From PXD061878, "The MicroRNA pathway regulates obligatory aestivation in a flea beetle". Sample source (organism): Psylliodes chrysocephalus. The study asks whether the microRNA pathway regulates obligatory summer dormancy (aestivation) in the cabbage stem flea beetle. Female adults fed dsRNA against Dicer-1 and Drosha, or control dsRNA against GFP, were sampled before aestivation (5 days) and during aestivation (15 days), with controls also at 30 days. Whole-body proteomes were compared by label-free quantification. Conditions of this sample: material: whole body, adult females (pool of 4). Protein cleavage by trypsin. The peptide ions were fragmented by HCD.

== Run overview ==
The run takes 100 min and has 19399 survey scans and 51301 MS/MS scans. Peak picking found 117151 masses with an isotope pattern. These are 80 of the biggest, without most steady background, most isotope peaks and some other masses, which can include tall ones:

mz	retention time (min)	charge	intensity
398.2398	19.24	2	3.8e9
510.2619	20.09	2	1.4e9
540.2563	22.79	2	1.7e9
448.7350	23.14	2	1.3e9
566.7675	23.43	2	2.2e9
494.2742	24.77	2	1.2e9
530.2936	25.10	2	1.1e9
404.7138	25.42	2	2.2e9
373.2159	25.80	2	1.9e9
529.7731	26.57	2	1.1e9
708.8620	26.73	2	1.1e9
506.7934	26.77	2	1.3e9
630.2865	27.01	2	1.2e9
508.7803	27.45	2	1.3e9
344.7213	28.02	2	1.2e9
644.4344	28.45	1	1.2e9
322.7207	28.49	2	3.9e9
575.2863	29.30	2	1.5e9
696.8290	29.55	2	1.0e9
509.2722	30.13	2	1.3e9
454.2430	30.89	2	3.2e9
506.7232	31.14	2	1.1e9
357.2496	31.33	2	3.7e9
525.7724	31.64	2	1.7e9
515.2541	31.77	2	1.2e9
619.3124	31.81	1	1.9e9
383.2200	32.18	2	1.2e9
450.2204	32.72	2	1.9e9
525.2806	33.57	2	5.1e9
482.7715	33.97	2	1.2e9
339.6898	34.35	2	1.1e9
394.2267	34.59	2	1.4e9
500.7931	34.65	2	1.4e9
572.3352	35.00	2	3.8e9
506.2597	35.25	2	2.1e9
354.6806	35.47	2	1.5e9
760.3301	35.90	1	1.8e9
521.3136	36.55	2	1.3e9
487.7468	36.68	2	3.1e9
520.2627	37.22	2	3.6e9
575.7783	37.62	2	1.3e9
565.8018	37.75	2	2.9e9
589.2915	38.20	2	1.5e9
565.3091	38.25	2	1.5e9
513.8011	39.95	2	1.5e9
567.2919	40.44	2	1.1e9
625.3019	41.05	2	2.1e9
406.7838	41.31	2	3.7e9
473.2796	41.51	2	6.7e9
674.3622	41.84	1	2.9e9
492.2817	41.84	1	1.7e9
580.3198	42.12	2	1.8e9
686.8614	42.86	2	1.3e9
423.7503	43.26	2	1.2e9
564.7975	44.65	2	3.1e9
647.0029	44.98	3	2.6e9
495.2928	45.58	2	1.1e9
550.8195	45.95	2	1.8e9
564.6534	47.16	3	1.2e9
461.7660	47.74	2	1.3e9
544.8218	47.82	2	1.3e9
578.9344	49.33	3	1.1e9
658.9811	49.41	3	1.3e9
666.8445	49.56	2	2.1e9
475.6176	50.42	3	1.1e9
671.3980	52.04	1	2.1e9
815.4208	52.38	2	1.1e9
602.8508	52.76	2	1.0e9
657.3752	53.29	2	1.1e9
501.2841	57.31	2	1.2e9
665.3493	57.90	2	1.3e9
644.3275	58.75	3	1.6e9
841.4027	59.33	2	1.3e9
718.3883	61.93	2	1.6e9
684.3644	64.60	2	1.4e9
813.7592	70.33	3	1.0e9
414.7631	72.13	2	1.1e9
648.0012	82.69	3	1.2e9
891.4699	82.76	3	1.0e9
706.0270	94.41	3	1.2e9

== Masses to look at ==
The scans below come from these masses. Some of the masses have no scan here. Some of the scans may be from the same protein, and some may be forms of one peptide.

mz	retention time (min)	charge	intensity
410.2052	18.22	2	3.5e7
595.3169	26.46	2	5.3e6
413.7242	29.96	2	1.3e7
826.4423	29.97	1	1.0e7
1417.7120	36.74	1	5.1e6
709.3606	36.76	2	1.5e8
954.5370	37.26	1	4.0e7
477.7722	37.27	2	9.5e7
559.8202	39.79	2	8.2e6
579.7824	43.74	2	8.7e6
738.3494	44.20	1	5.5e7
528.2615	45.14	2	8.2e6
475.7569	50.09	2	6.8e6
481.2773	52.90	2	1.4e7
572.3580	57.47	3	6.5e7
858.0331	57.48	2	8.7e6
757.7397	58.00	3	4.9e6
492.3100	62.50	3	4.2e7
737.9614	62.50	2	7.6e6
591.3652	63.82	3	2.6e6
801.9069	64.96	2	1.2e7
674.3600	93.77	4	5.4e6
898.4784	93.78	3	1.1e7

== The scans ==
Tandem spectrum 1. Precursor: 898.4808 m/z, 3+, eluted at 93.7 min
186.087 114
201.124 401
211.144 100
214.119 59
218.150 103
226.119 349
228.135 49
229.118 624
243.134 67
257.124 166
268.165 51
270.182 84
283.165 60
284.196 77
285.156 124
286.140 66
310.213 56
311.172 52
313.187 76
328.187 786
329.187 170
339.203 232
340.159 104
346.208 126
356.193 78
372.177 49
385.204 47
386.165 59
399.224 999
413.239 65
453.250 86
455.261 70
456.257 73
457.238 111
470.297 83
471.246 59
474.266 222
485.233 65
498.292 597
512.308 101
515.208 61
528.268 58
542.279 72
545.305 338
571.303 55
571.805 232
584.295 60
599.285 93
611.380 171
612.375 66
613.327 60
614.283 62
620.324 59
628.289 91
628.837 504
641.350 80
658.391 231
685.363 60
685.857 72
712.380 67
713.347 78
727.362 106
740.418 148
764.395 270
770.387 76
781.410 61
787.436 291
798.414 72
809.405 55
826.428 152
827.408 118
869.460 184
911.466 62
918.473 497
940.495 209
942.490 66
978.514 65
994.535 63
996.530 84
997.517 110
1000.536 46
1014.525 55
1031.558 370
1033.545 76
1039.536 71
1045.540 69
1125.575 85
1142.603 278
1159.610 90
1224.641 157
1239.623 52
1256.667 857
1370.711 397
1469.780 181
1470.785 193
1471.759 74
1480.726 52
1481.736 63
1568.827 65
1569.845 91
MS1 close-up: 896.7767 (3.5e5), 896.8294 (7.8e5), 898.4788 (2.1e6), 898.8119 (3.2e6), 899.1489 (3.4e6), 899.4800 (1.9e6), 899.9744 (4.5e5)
Rank 1: DLVAVLEEAGQVVNPQLMELAQQAK (99%)
Protein: RNA helicase (PSYICH_LOCUS13647, A0A9P0D328)
Fragment matches: 186.087 (internal-GQ) | 201.124 (a2) | 214.119 (internal-VN) | 218.150 (y2) | 226.119 (internal-PQ) | 228.135 (internal-QV) | 229.118 (b2) | 243.134 (internal-LE) | 257.124 (internal-QQ) | 270.182 (internal-VAV) | 284.196 (internal-LVA) | 285.156 (internal-GQV) | 311.172 (internal-VNP) | 313.187 (internal-VVN) | 328.187 (b3) | 329.187 (y3-NH3) | 339.203 (internal-PQL) | 340.159 (internal-NPQ) | 346.208 (y3) | 356.193 (internal-AGQV) | 372.177 (internal-LEE) | 386.165 (internal-EAGQ) | 399.224 (b4) | 413.239 (internal-AVLE) | 456.257 (y4-H2O) | 457.238 (y4-NH3) | 470.297 (a5) | 471.246 (internal-VLEE) | 474.266 (y4) | 498.292 (b5) | 545.305 (y5) | 571.303 (y10-H2O(2+)) | 571.805 (y10-NH3(2+)) | 599.285 (internal-PQLME) | 611.380 (b6) | 620.324 (y11-NH3(2+)) | 628.837 (y11(2+)) | 658.391 (y6) | 685.857 (y12(2+)) | 740.418 (b7) | 787.436 (y7) | 869.460 (b8) | 918.473 (y8) | 940.495 (b9) | 997.517 (b10) | 1014.525 (y9-NH3) | 1031.558 (y9) | 1125.575 (b11) | 1142.603 (y10-NH3) | 1159.610 (y10) | 1224.641 (b12) | 1256.667 (y11) | 1370.711 (y12) | 1469.780 (y13) | 1470.785 (y13 M+1) | 1568.827 (y14)

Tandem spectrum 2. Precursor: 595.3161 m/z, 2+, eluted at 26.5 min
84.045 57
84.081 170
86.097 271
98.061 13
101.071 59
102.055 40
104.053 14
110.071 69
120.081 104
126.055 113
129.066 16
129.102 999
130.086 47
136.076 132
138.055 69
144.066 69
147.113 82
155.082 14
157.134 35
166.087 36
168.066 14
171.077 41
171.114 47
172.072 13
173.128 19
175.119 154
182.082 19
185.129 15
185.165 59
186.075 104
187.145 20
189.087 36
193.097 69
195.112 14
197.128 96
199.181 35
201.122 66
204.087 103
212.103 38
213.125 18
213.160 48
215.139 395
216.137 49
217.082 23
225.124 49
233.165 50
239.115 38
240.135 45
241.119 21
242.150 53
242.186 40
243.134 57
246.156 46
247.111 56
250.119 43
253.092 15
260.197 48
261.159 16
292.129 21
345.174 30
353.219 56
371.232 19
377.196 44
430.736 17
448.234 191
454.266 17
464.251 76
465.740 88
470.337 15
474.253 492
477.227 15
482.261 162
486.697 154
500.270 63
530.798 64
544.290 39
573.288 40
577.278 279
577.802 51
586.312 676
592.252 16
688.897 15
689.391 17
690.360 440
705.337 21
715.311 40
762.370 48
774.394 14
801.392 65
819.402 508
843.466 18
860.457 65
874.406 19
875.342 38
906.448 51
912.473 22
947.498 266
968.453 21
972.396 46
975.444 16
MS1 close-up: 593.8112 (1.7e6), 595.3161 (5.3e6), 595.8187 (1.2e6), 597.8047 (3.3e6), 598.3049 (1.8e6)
Rank 1: EIKELEAMAR (99%)
Protein: ATP synthase F(0) complex subunit e, mitochondrial (PSYICH_LOCUS9046, A0A9P0CTY7)
Fragment matches: 84.045 (imm(E-H2O)) | 84.081 (imm(K-NH3)) | 86.097 (imm(L/I)) | 102.055 (a1) | 104.053 (imm(M)) | 175.119 (y1) | 215.139 (a2) | 225.124 (b2-H2O) | 242.186 (internal-IK) | 243.134 (b2) | 246.156 (y2) | 353.219 (b3-H2O) | 371.232 (b3) | 377.196 (y3) | 448.234 (y4) | 465.740 (y8-NH3(2+)) | 474.253 (y8(2+)) | 482.261 (b4-H2O) | 500.270 (b4) | 530.798 (y9(2+)) | 577.278 (y5) | 586.312 (prec-H2O(2+)) | 690.360 (y6) | 801.392 (y7-H2O) | 819.402 (y7) | 947.498 (y8)

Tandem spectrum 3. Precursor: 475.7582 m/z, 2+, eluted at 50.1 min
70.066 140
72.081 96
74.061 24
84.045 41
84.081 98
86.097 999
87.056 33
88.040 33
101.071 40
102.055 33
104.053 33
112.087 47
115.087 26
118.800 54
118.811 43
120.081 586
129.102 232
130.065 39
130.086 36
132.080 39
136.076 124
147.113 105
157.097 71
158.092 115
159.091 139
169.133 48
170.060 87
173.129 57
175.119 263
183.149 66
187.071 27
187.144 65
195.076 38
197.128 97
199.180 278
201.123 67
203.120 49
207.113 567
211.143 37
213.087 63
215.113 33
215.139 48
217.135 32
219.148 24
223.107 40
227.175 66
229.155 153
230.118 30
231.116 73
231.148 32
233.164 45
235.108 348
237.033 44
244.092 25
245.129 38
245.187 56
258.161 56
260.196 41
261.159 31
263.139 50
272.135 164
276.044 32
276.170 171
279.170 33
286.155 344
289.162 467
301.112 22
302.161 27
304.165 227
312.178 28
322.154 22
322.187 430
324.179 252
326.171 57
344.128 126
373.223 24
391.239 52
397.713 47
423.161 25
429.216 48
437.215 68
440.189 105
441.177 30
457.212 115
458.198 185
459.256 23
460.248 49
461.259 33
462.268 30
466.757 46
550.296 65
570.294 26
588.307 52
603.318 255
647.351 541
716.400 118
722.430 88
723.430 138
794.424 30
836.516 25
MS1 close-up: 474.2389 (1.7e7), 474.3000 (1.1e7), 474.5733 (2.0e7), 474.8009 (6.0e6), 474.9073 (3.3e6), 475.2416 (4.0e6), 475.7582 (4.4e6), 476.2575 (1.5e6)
Rank 1: SFLPDMIK (45%)
Protein: Short-chain dehydrogenase/reductase 3 (PSYICH_LOCUS1704, A0A9P0G5D6), if the peptide is right
Fragment matches: 70.066 (imm(P)) | 84.081 (imm(K-NH3)) | 86.097 (imm(L/I)) | 88.040 (imm(D)) | 104.053 (imm(M)) | 120.081 (imm(F)) | 129.102 (y1-H2O) | 130.086 (y1-NH3) | 147.113 (y1) | 207.113 (a2) | 235.108 (b2) | 260.196 (y2) | 302.161 (y5(2+)) | 326.171 (internal-LPD) | 344.128 (internal-PDM) | 373.223 (y3-H2O) | 391.239 (y3) | 457.212 (internal-LPDM) | 603.318 (y5) | 716.400 (y6)

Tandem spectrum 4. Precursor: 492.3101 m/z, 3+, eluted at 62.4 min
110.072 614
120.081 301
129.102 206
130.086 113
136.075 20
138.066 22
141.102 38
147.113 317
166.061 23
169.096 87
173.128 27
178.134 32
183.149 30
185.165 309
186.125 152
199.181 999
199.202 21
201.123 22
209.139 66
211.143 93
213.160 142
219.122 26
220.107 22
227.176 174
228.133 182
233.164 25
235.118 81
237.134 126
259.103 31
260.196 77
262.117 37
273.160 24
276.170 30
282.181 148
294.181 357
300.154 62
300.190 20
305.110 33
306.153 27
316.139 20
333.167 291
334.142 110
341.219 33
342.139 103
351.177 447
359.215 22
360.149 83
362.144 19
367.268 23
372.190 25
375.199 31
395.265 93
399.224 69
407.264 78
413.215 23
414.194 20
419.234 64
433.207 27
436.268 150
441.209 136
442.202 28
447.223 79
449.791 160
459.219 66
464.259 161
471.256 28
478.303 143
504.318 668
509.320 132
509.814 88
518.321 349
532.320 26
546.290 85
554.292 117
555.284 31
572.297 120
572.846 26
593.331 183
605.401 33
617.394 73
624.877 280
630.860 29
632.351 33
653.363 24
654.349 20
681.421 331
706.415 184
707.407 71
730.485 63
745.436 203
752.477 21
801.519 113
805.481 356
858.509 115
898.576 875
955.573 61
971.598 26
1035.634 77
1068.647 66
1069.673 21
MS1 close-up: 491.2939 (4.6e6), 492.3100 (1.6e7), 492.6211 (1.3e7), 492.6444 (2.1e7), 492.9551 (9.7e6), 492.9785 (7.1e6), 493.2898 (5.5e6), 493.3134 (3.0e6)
Rank 1: LLNVHPALLPLFK (99%)
Protein: Trifunctional purine biosynthetic protein adenosine-3 (PSYICH_LOCUS6474, A0A9P0CQ12)
Fragment matches: 110.072 (imm(H)) | 120.081 (imm(F)) | 129.102 (y1-H2O) | 130.086 (y1-NH3) | 141.102 (internal-PA-CO) | 147.113 (y1) | 169.096 (internal-PA) | 183.149 (internal-LP-CO) | 199.181 (a2) | 209.139 (internal-VH-CO) | 211.143 (internal-LP) | 227.176 (b2) | 228.133 (internal-LN) | 235.118 (internal-HP) | 237.134 (internal-VH) | 276.170 (y2-H2O) | 282.181 (internal-PAL) | 294.181 (y2) | 306.153 (internal-HPA) | 341.219 (b3) | 351.177 (internal-NVH) | 395.265 (internal-PALL) | 407.264 (y3) | 449.791 (y8(2+)) | 464.259 (internal-LNVH) | 504.318 (y4) | 509.814 (y9-NH3(2+)) | 518.321 (y9(2+)) | 605.401 (internal-PALLPL) | 617.394 (y5) | 624.877 (y11(2+)) | 681.421 (y12(2+)) | 730.485 (y6) | 745.436 (b7) | 801.519 (y7) | 858.509 (b8) | 898.576 (y8) | 971.598 (b9) | 1035.634 (y9) | 1068.647 (b10)
Probable second peptide in the scan: VISGNTVVIDAFIK (3+), giving 213.160 (b2) | 260.196 (y2) | 300.190 (b3) | 471.256 (b5) | 478.303 (y4) | 593.331 (y5) | 706.415 (y6) | 805.481 (y7)

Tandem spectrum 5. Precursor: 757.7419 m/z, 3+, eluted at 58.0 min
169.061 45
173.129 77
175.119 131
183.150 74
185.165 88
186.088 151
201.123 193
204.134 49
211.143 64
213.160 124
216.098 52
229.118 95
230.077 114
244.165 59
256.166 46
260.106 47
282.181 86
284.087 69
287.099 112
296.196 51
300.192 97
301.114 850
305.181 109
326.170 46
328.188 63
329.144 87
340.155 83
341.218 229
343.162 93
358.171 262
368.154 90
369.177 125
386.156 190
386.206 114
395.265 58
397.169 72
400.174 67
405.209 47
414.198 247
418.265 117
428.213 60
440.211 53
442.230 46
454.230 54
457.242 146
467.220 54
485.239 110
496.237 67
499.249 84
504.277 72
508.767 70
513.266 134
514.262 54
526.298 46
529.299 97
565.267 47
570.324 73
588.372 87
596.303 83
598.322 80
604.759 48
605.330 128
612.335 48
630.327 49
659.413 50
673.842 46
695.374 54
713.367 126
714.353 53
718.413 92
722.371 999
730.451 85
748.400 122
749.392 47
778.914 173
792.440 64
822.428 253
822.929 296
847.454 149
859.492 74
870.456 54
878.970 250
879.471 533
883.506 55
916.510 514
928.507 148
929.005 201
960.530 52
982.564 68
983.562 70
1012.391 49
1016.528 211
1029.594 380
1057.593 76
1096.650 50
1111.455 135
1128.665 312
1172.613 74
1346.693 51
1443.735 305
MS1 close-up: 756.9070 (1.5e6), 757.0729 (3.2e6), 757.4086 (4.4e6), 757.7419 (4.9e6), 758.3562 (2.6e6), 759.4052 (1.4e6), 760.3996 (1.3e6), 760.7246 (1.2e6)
Rank 1: ANDIVISLPSSGVHSNGFSLVR isolated at M+2 (99%)
Protein: Trifunctional purine biosynthetic protein adenosine-3 (PSYICH_LOCUS6474, A0A9P0CQ12)
Fragment matches: 169.061 (b2-NH3) | 173.129 (internal-IS-CO) | 175.119 (y1) | 183.150 (internal-LP-CO) | 185.165 (internal-IV-CO) | 186.088 (b2) | 201.123 (internal-IS) | 211.143 (internal-LP) | 213.160 (internal-IV) | 229.118 (internal-DI) | 230.077 (internal-ND) | 282.181 (internal-VIS-H2O) | 284.087 (b3-NH3) | 300.192 (internal-VIS) | 301.114 (b3) | 328.188 (internal-DIV) | 329.144 (internal-PSSG) | 343.162 (internal-NDI) | 386.206 (a4) | 397.169 (b4-NH3) | 414.198 (b4) | 428.213 (internal-PSSGV) | 442.230 (internal-NDIV) | 496.237 (b5-NH3) | 508.767 (y9(2+)) | 513.266 (b5) | 630.327 (y12(2+)) | 673.842 (y13(2+)) | 695.374 (b7-H2O) | 713.367 (y14-H2O(2+)) | 722.371 (y14(2+)) | 778.914 (y15(2+)) | 792.440 (y7) | 822.428 (y16(2+)) | 822.929 (y16(2+) M+1) | 870.456 (y17-NH3(2+)) | 878.970 (y17(2+)) | 879.471 (y8) | 928.507 (y18(2+)) | 929.005 (y18(2+) M+1) | 1016.528 (y9) | 1172.613 (y11) | 1346.693 (y13) | 1443.735 (y14)

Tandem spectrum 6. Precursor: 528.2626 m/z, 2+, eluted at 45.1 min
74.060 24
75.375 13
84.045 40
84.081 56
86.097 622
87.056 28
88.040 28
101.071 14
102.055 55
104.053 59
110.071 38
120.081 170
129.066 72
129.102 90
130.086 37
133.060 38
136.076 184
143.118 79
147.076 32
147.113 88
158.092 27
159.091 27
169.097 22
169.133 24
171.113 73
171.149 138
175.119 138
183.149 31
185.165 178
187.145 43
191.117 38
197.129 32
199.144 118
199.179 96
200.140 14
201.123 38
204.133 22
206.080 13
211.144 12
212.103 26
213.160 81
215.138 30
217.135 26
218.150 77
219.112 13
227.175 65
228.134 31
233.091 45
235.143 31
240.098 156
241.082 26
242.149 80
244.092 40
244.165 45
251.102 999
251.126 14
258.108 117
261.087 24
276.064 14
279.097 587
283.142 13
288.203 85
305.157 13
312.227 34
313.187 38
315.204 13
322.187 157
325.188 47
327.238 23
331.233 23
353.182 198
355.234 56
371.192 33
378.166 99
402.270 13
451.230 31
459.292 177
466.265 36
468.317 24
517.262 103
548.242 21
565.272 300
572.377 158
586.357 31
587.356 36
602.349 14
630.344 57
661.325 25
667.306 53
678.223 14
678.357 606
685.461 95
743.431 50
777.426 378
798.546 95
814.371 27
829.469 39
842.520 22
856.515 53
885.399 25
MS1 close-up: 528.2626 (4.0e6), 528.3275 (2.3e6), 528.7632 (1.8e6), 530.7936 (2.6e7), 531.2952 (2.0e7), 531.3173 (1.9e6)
Rank 1: DYVLNEFR (99%)
Protein: RNA helicase (PSYICH_LOCUS13647, A0A9P0D328)
Fragment matches: 84.045 (imm(E-H2O)) | 86.097 (imm(L/I)) | 87.056 (imm(N)) | 88.040 (a1) | 102.055 (imm(E)) | 120.081 (imm(F)) | 136.076 (imm(Y)) | 158.092 (y1-NH3) | 175.119 (y1) | 185.165 (internal-VL-CO) | 200.140 (internal-LN-CO) | 213.160 (internal-VL) | 228.134 (internal-LN) | 244.092 (internal-NE) | 251.102 (a2) | 261.087 (b2-H2O) | 279.097 (b2) | 283.142 (y4(2+)) | 305.157 (y2-NH3) | 322.187 (y2) | 378.166 (b3) | 451.230 (y3) | 548.242 (y4-NH3) | 565.272 (y4) | 661.325 (y5-NH3) | 678.357 (y5) | 777.426 (y6)
Probable second peptide in the scan: EQLLIGAIAK (2+), giving 147.113 (y1) | 218.150 (y2) | 258.108 (b2) | 331.233 (y3) | 371.192 (b3) | 402.270 (y4) | 459.292 (y5) | 572.377 (y6) | 685.461 (y7) | 798.546 (y8)

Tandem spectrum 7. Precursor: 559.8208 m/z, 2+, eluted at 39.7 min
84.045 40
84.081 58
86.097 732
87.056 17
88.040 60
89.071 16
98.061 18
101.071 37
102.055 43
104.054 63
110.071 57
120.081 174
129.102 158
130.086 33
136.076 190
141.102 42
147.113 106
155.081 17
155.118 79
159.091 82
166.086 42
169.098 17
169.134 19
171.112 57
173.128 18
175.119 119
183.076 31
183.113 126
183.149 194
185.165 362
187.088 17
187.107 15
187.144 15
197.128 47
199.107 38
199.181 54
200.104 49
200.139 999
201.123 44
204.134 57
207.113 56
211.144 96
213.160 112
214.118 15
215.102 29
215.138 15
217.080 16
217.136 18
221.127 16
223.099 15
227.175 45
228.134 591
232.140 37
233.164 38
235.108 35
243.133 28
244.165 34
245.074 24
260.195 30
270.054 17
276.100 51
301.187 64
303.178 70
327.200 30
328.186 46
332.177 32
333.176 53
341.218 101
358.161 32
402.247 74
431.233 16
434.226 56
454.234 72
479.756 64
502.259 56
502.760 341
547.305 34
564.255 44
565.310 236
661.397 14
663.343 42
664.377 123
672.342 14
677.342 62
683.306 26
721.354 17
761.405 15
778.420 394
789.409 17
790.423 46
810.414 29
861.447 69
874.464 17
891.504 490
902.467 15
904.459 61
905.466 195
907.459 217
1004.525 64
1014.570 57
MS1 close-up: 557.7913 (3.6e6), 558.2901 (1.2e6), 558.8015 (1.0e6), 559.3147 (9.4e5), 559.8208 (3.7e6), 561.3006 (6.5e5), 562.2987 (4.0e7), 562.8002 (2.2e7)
Rank 1: NIINVYVAGR (99%)
Protein: Guanine deaminase (PSYICH_LOCUS10509, A0A9P0GC71)
Fragment matches: 86.097 (imm(L/I)) | 87.056 (a1) | 136.076 (imm(Y)) | 171.112 (internal-VA) | 175.119 (y1) | 199.181 (internal-II-CO) | 200.139 (a2) | 214.118 (internal-NV) | 227.175 (internal-II) | 228.134 (b2) | 232.140 (y2) | 303.178 (y3) | 327.200 (internal-INV) | 341.218 (b3) | 402.247 (y4) | 565.310 (y5) | 664.377 (y6) | 778.420 (y7) | 891.504 (y8)

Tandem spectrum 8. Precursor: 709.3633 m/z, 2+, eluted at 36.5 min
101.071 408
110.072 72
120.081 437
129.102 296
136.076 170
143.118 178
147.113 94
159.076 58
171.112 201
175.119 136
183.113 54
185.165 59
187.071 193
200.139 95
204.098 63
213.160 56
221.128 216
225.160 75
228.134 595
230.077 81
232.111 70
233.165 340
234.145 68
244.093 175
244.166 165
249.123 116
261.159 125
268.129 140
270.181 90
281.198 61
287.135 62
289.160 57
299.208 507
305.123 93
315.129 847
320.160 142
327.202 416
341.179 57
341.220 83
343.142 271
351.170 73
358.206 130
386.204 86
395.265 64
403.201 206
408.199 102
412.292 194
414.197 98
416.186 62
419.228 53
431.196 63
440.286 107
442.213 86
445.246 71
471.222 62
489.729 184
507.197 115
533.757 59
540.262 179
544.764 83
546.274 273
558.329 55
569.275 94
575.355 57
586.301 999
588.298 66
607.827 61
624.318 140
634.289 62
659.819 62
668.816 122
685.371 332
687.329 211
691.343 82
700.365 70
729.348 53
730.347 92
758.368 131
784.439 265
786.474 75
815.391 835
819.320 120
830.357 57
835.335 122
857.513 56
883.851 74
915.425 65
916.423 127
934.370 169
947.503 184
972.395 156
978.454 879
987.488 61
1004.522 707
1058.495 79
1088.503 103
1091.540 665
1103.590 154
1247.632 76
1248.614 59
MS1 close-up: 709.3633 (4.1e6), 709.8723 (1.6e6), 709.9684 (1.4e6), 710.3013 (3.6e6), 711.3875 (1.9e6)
Rank 1: GLGVLYGAFHNNR (90%)
Protein: ATP synthase F(0) complex subunit e, mitochondrial (PSYICH_LOCUS9046, A0A9P0CTY7)
Fragment matches: 110.072 (imm(H)) | 120.081 (imm(F)) | 136.076 (imm(Y)) | 143.118 (a2) | 171.112 (b2) | 175.119 (y1) | 200.139 (a3) | 228.134 (b3) | 270.181 (internal-LGV) | 289.160 (y2) | 299.208 (a4) | 327.202 (b4) | 403.201 (y3) | 408.199 (y7(2+)) | 412.292 (a5) | 440.286 (b5) | 489.729 (y8(2+)) | 540.262 (y4) | 546.274 (y9(2+)) | 624.318 (y11(2+)) | 687.329 (y5) | 700.365 (prec-H2O(2+)) | 758.368 (y6) | 815.391 (y7) | 978.454 (y8) | 1091.540 (y9) | 1247.632 (y11)

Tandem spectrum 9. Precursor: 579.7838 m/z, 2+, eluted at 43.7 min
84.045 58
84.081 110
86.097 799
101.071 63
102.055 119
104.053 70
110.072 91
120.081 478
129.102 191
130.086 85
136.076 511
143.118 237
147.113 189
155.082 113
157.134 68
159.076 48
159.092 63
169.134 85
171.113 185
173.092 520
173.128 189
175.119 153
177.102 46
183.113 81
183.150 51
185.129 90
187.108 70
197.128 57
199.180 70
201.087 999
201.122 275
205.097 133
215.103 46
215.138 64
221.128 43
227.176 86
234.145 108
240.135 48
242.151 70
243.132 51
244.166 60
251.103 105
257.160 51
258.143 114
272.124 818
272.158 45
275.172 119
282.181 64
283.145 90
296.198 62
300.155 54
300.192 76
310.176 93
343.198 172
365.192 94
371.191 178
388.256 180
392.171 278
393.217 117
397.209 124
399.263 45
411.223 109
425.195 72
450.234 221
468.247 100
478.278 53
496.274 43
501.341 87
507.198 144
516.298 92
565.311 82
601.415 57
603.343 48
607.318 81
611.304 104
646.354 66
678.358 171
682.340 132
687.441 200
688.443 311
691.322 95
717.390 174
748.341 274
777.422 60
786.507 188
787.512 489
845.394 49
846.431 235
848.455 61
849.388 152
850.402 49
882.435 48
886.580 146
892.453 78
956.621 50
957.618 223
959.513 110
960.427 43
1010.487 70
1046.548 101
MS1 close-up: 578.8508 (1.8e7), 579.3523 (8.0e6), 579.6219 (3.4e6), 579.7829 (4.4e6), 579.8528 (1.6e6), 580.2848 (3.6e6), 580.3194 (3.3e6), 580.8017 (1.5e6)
Rank 1: (pyro)-QVVTGIADGC(cam)R (70%)
Protein: Trifunctional purine biosynthetic protein adenosine-3 (PSYICH_LOCUS6474, A0A9P0CQ12), if the peptide is right
Fragment matches: 84.045 (a1) | 86.097 (imm(L/I)) | 101.071 (imm(Q)) | 175.119 (y1) | 183.113 (a2) | 282.181 (a3) | 310.176 (b3) | 392.171 (y3) | 393.217 (b4-H2O) | 411.223 (b4) | 425.195 (y8(2+)) | 450.234 (b5-H2O) | 468.247 (b5) | 507.198 (y4) | 691.322 (y6) | 748.341 (y7) | 849.388 (y8)
Probable second peptide in the scan: AEAVVSVILQK (2+), giving 147.113 (y1) | 201.087 (b2) | 272.124 (b3) | 275.172 (y2) | 371.191 (b4) | 388.256 (y3) | 501.341 (y4) | 687.441 (y6) | 786.507 (y7)

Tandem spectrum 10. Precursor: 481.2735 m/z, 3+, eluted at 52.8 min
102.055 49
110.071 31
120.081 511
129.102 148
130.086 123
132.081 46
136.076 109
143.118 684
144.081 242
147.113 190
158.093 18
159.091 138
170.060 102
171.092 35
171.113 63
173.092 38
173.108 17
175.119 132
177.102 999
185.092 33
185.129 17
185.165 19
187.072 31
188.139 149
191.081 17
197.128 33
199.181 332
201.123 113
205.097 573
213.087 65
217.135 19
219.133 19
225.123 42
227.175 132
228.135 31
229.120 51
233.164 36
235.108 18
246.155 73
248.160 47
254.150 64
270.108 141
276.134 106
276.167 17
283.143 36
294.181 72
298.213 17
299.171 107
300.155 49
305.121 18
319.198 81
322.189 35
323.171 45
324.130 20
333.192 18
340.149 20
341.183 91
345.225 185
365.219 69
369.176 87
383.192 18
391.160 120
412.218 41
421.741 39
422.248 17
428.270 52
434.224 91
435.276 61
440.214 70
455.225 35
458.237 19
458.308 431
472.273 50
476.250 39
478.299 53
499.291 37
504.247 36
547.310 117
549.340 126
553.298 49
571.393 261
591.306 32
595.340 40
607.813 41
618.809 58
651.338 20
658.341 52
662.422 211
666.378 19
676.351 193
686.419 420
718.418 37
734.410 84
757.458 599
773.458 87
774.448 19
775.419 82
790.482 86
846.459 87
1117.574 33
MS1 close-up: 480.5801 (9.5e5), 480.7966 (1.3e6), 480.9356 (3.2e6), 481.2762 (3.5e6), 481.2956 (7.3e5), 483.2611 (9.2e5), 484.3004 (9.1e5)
Rank 1: ILPDGVAVELDATK isolated at M+1 (99%)
Protein: Trifunctional purine biosynthetic protein adenosine-3 (PSYICH_LOCUS6474, A0A9P0CQ12)
Fragment matches: 102.055 (imm(E)) | 129.102 (y1-H2O) | 130.086 (y1-NH3) | 147.113 (y1) | 199.181 (a2) | 227.175 (b2) | 248.160 (y2) | 319.198 (y3) | 434.224 (y4) | 547.310 (y5) | 595.340 (b6) | 607.813 (y12(2+)) | 658.341 (y6-H2O) | 666.378 (b7) | 676.351 (y6) | 775.419 (y7) | 846.459 (y8) | 1117.574 (y11)

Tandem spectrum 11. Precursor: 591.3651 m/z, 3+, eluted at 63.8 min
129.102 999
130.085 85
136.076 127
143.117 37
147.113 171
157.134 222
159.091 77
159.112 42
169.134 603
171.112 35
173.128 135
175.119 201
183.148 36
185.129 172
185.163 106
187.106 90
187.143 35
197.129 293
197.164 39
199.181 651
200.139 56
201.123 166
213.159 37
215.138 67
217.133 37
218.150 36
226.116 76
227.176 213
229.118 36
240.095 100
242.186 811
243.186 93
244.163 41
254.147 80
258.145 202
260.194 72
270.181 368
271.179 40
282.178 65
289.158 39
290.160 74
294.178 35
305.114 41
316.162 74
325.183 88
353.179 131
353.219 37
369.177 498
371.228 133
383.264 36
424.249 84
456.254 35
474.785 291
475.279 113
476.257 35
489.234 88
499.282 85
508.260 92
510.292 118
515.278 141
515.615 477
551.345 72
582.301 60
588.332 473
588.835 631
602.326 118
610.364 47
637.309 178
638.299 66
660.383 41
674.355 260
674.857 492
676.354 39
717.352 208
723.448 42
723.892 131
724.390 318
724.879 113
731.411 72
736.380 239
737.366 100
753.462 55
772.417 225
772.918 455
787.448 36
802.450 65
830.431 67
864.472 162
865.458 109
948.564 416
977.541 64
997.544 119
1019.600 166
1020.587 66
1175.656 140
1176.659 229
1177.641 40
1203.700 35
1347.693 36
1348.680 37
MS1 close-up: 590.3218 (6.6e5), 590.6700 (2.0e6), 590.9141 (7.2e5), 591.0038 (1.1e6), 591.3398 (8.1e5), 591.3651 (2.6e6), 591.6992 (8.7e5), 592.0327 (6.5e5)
Rank 1: (cam)-VLISVALAPQLHIAAAK (70%)
Protein: Trifunctional purine biosynthetic protein adenosine-3 (PSYICH_LOCUS6474, A0A9P0CQ12), if the peptide is right
Fragment matches: 129.102 (a1) | 130.085 (y1-NH3) | 147.113 (y1) | 200.139 (y2-H2O) | 201.123 (y2-NH3) | 218.150 (y2) | 242.186 (a2) | 258.145 (internal-SVA) | 270.181 (b2) | 353.219 (internal-ALAP) | 371.228 (internal-ISVA) | 383.264 (b3) | 474.785 (y9(2+)) | 476.257 (internal-PQLH) | 610.364 (y6) | 660.383 (internal-PQLHIA) | 723.448 (y7) | 948.564 (y9) | 1019.600 (y10)

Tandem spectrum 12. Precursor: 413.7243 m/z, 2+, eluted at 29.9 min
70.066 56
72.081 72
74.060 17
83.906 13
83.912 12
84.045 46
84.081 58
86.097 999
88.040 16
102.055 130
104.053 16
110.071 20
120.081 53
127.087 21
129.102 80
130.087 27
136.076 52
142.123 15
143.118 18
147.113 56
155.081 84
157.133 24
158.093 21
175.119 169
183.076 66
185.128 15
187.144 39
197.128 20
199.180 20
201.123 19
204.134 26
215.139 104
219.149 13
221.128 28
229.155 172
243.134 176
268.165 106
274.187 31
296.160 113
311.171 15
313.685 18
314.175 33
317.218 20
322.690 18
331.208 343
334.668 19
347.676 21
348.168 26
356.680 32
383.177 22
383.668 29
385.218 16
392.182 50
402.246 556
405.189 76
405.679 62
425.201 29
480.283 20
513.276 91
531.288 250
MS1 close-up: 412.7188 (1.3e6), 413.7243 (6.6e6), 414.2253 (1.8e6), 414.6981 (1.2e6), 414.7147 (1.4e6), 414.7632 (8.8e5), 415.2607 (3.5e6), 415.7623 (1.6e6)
Rank 1: (pyro)-QALEAGVR (99%)
Protein: Trifunctional purine biosynthetic protein adenosine-3 (PSYICH_LOCUS6474, A0A9P0CQ12)
Fragment matches: 72.081 (imm(V)) | 84.045 (a1) | 86.097 (imm(L/I)) | 102.055 (imm(E)) | 155.081 (a2) | 157.133 (internal-AL-CO) | 158.093 (y1-NH3) | 175.119 (y1) | 183.076 (b2) | 185.128 (internal-AL) | 215.139 (internal-LE-CO) | 243.134 (internal-LE) | 268.165 (a3) | 274.187 (y2) | 296.160 (b3) | 313.685 (y6-H2O(2+)) | 314.175 (y6-NH3(2+)) | 322.690 (y6(2+)) | 331.208 (y3) | 385.218 (y4-NH3) | 402.246 (y4) | 425.201 (b4) | 513.276 (y5-H2O) | 531.288 (y5)

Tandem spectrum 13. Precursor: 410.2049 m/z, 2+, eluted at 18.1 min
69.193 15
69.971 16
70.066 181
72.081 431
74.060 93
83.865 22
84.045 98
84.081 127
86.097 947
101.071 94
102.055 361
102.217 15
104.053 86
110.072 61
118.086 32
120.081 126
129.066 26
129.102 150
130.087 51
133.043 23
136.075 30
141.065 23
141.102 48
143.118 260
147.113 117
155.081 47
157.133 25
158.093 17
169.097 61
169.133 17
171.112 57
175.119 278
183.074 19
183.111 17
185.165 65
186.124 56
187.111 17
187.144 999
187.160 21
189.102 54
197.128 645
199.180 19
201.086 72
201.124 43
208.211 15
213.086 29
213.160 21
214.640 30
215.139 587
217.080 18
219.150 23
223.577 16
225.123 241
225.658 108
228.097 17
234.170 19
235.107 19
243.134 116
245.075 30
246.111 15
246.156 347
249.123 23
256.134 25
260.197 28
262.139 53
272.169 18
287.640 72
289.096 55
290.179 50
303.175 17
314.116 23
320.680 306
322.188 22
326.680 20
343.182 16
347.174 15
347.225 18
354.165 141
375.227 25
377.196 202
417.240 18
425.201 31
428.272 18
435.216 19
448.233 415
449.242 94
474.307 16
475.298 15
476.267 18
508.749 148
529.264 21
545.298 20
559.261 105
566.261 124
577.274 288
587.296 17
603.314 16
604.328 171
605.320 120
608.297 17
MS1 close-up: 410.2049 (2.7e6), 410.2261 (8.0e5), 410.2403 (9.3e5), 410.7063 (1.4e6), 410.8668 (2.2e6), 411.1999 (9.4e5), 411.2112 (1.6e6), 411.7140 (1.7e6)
Relative to scan 2, this peptide measures about 370.22 Da lighter. Recurring here: that scan's b2, y1, y2, y3, y4 and y5.
Rank 1: ELEAMAR (80%)
Protein: ATP synthase F(0) complex subunit e, mitochondrial (PSYICH_LOCUS9046, A0A9P0CTY7), if the peptide is right
Fragment matches: 84.045 (imm(E-H2O)) | 86.097 (imm(L/I)) | 102.055 (a1) | 104.053 (imm(M)) | 158.093 (y1-NH3) | 175.119 (y1) | 215.139 (a2) | 225.123 (b2-H2O) | 243.134 (b2) | 246.156 (y2) | 354.165 (b3-H2O) | 377.196 (y3) | 425.201 (b4-H2O) | 448.233 (y4) | 559.261 (y5-H2O) | 577.274 (y5)

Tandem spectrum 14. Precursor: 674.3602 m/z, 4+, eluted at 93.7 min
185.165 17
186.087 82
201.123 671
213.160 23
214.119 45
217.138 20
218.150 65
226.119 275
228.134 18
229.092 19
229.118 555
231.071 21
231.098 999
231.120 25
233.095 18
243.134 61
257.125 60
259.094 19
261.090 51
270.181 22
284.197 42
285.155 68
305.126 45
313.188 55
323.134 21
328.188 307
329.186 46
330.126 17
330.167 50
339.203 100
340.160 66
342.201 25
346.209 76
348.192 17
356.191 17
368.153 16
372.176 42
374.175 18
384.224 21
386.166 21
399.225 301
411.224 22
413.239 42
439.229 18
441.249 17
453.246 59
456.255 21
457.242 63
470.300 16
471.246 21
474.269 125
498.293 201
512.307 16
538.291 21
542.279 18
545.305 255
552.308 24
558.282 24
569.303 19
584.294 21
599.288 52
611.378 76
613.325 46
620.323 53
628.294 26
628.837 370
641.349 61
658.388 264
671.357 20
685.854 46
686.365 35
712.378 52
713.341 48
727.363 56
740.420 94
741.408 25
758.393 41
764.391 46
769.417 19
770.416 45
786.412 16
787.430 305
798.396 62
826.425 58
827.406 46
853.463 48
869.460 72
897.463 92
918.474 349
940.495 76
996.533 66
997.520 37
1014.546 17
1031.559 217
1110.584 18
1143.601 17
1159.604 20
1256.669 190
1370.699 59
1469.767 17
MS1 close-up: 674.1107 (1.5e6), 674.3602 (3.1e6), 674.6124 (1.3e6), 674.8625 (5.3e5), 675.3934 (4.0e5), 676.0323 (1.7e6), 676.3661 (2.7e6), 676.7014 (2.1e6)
Rank 1: DLVAVLEEAGQVVNPQLMELAQQAK isolated at M+1 (98%)
Protein: RNA helicase (PSYICH_LOCUS13647, A0A9P0D328)
Fragment matches: 185.165 (internal-LV-CO) | 186.087 (internal-GQ) | 201.123 (a2) | 213.160 (internal-LV) | 214.119 (internal-VN) | 218.150 (y2) | 226.119 (internal-PQ) | 228.134 (internal-QV) | 229.118 (b2) | 231.098 (internal-EE-CO) | 233.095 (internal-ME-CO) | 243.134 (internal-LE) | 257.125 (internal-QQ) | 259.094 (internal-EE) | 261.090 (internal-ME) | 270.181 (internal-VAV) | 284.197 (internal-LVA) | 285.155 (internal-GQV) | 313.188 (internal-VVN) | 328.188 (b3) | 329.186 (y3-NH3) | 339.203 (internal-PQL) | 340.160 (internal-NPQ) | 342.201 (internal-VLE) | 346.209 (y3) | 356.191 (internal-AGQV) | 372.176 (internal-LEE) | 374.175 (internal-LME) | 384.224 (internal-GQVV) | 386.166 (internal-EAGQ) | 399.225 (b4) | 413.239 (internal-AVLE) | 439.229 (internal-VNPQ) | 441.249 (internal-QVVN) | 453.246 (internal-NPQL) | 456.255 (y4-H2O) | 457.242 (y4-NH3) | 470.300 (a5) | 471.246 (internal-VLEE) | 474.269 (y4) | 498.293 (b5) | 545.305 (y5) | 599.288 (internal-PQLME) | 611.378 (b6) | 620.323 (y11-NH3(2+)) | 628.837 (y11(2+)) | 658.388 (y6) | 685.854 (y12(2+)) | 740.420 (b7) | 769.417 (y7-H2O) | 770.416 (y7-H2O M+1) | 787.430 (y7) | 869.460 (b8) | 918.474 (y8) | 940.495 (b9) | 997.520 (b10) | 1031.559 (y9) | 1159.604 (y10) | 1256.669 (y11) | 1370.699 (y12) | 1469.767 (y13)

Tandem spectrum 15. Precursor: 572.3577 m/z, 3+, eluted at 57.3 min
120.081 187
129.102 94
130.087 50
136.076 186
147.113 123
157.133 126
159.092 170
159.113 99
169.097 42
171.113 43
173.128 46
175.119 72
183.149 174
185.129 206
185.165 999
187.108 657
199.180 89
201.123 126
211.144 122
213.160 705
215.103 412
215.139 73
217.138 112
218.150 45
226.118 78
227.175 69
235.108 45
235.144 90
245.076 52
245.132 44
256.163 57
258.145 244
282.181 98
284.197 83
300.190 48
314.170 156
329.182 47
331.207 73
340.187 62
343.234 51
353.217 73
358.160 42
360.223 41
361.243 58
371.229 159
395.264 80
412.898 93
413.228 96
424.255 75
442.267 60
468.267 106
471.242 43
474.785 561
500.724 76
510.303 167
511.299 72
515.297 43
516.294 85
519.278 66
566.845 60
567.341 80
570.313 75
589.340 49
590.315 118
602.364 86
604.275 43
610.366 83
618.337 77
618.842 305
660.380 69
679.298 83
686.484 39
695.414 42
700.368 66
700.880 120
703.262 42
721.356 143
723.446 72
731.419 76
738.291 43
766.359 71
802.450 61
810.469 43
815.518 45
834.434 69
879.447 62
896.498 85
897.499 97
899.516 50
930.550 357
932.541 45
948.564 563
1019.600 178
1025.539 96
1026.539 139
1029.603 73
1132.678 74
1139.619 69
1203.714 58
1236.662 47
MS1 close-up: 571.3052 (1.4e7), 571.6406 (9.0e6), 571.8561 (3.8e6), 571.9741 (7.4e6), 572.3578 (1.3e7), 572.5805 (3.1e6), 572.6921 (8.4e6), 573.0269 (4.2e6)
Rank 1: VLISVALAPQLHIAAAK (99%)
Protein: Trifunctional purine biosynthetic protein adenosine-3 (PSYICH_LOCUS6474, A0A9P0CQ12)
Fragment matches: 129.102 (y1-H2O) | 130.087 (y1-NH3) | 147.113 (y1) | 185.165 (a2) | 201.123 (y2-NH3) | 213.160 (b2) | 218.150 (y2) | 256.163 (internal-ALA) | 258.145 (internal-SVA) | 282.181 (internal-LAP) | 284.197 (internal-VAL) | 300.190 (internal-ISV) | 353.217 (internal-ALAP) | 360.223 (y4) | 371.229 (internal-ISVA) | 395.264 (b4-H2O) | 474.785 (y9(2+)) | 510.303 (y10(2+)) | 566.845 (y11(2+)) | 567.341 (y11(2+) M+1) | 602.364 (y12(2+)) | 610.366 (y6) | 660.380 (internal-PQLHIA) | 695.414 (y14(2+)) | 723.446 (y7) | 948.564 (y9) | 1019.600 (y10) | 1132.678 (y11) | 1203.714 (y12)
Probable second peptide in the scan: DVVYPLESELVHGVR (3+), giving 175.119 (y1) | 215.103 (b2) | 314.170 (b3) | 331.207 (y3) | 468.267 (y4) | 896.498 (y8) | 1025.539 (y9)

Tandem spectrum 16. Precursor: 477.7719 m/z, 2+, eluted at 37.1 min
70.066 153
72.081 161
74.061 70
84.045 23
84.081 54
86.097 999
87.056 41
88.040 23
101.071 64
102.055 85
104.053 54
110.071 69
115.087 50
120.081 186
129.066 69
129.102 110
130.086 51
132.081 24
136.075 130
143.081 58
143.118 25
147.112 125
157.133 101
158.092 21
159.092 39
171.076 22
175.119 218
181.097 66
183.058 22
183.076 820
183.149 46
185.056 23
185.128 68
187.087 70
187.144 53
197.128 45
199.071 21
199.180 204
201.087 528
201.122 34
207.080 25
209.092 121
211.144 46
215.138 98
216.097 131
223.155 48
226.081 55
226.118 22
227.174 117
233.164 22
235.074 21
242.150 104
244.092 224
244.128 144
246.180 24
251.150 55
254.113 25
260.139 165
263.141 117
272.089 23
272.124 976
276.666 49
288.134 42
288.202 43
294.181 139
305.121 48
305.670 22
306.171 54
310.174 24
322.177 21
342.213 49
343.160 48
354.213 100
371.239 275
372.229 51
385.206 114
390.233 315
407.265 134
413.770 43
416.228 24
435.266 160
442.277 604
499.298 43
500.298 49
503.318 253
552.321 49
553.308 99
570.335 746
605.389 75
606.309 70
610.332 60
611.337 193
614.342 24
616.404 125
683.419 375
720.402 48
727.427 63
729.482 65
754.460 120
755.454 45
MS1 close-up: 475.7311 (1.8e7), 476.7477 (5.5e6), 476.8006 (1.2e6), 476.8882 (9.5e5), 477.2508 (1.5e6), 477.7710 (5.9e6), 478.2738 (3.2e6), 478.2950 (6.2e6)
Rank 1: (ac)-SAALQAPVR (99%)
Protein: ATP synthase F(0) complex subunit e, mitochondrial (PSYICH_LOCUS9046, A0A9P0CTY7)
Fragment matches: 70.066 (imm(P)) | 72.081 (imm(V)) | 84.045 (imm(Q-NH3)) | 86.097 (imm(L/I)) | 101.071 (imm(Q)) | 102.055 (a1) | 115.087 (internal-AA-CO) | 143.081 (internal-AA) | 157.133 (internal-AL-CO) | 158.092 (y1-NH3) | 175.119 (y1) | 183.076 (b2-H2O) | 185.128 (internal-AL) | 197.128 (internal-PV) | 201.087 (b2) | 242.150 (internal-LQ) | 244.128 (a3) | 254.113 (b3-H2O) | 272.124 (b3) | 342.213 (y6(2+)) | 354.213 (y3-NH3) | 371.239 (y3) | 385.206 (b4) | 442.277 (y4) | 553.308 (y5-NH3) | 570.335 (y5) | 683.419 (y6) | 754.460 (y7)
Probable second peptide in the scan: EPLLIGSVK (2+), giving 147.112 (y1) | 246.180 (y2) | 390.233 (y4) | 503.318 (y5) | 616.404 (y6) | 729.482 (y7)

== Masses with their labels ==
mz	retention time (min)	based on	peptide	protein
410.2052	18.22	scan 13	ELEAMAR (uncertain)	ATP synthase F(0) complex subunit e, mitochondrial (A0A9P0CTY7), if the peptide is right
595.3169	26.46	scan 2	EIKELEAMAR	ATP synthase F(0) complex subunit e, mitochondrial (A0A9P0CTY7)
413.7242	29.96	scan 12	(pyro)-QALEAGVR	Trifunctional purine biosynthetic protein adenosine-3 (A0A9P0CQ12)
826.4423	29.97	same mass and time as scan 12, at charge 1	(pyro)-QALEAGVR	Trifunctional purine biosynthetic protein adenosine-3 (A0A9P0CQ12)
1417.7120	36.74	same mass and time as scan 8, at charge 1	GLGVLYGAFHNNR	ATP synthase F(0) complex subunit e, mitochondrial (A0A9P0CTY7)
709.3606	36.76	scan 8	GLGVLYGAFHNNR	ATP synthase F(0) complex subunit e, mitochondrial (A0A9P0CTY7)
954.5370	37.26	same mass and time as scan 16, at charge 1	(ac)-SAALQAPVR	ATP synthase F(0) complex subunit e, mitochondrial (A0A9P0CTY7)
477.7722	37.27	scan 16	(ac)-SAALQAPVR	ATP synthase F(0) complex subunit e, mitochondrial (A0A9P0CTY7)
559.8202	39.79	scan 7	NIINVYVAGR	Guanine deaminase (A0A9P0GC71)
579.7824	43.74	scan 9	(pyro)-QVVTGIADGC(cam)R (uncertain)	Trifunctional purine biosynthetic protein adenosine-3 (A0A9P0CQ12), if the peptide is right
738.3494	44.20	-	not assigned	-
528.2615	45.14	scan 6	DYVLNEFR	RNA helicase (A0A9P0D328)
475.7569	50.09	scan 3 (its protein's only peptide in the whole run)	SFLPDMIK (only a guess)	Short-chain dehydrogenase/reductase 3 (A0A9P0G5D6), if the peptide is right (rests on one peptide)
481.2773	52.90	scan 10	ILPDGVAVELDATK isolated at M+1	Trifunctional purine biosynthetic protein adenosine-3 (A0A9P0CQ12)
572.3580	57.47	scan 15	VLISVALAPQLHIAAAK	Trifunctional purine biosynthetic protein adenosine-3 (A0A9P0CQ12)
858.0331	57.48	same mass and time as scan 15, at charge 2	VLISVALAPQLHIAAAK	Trifunctional purine biosynthetic protein adenosine-3 (A0A9P0CQ12)
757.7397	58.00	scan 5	ANDIVISLPSSGVHSNGFSLVR isolated at M+2	Trifunctional purine biosynthetic protein adenosine-3 (A0A9P0CQ12)
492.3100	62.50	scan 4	LLNVHPALLPLFK	Trifunctional purine biosynthetic protein adenosine-3 (A0A9P0CQ12)
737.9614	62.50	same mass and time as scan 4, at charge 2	LLNVHPALLPLFK	Trifunctional purine biosynthetic protein adenosine-3 (A0A9P0CQ12)
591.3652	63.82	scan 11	(cam)-VLISVALAPQLHIAAAK (uncertain)	Trifunctional purine biosynthetic protein adenosine-3 (A0A9P0CQ12), if the peptide is right
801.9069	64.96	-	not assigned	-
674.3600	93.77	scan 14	DLVAVLEEAGQVVNPQLMELAQQAK isolated at M+1	RNA helicase (A0A9P0D328)
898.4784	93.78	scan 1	DLVAVLEEAGQVVNPQLMELAQQAK	RNA helicase (A0A9P0D328)

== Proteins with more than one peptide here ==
- Scans 1, 6 and 14: 2 peptides of RNA helicase (PSYICH_LOCUS13647, A0A9P0D328). These scans cover residues 426-433 and 500-524 of its 728 residues.
- Scans 2, 8 and 16: 3 peptides of ATP synthase F(0) complex subunit e, mitochondrial (PSYICH_LOCUS9046, A0A9P0CTY7). These scans cover residues 2-10, 24-36 and 70-79 of its 79 residues. Scan 13 may belong here too.
- Scans 4, 5, 10, 12 and 15: 5 peptides of Trifunctional purine biosynthetic protein adenosine-3 (PSYICH_LOCUS6474, A0A9P0CQ12). These scans cover residues 387-403, 609-630, 695-708, 908-920 and 927-934 of its 1004 residues. Scans 9 and 11 may belong here too.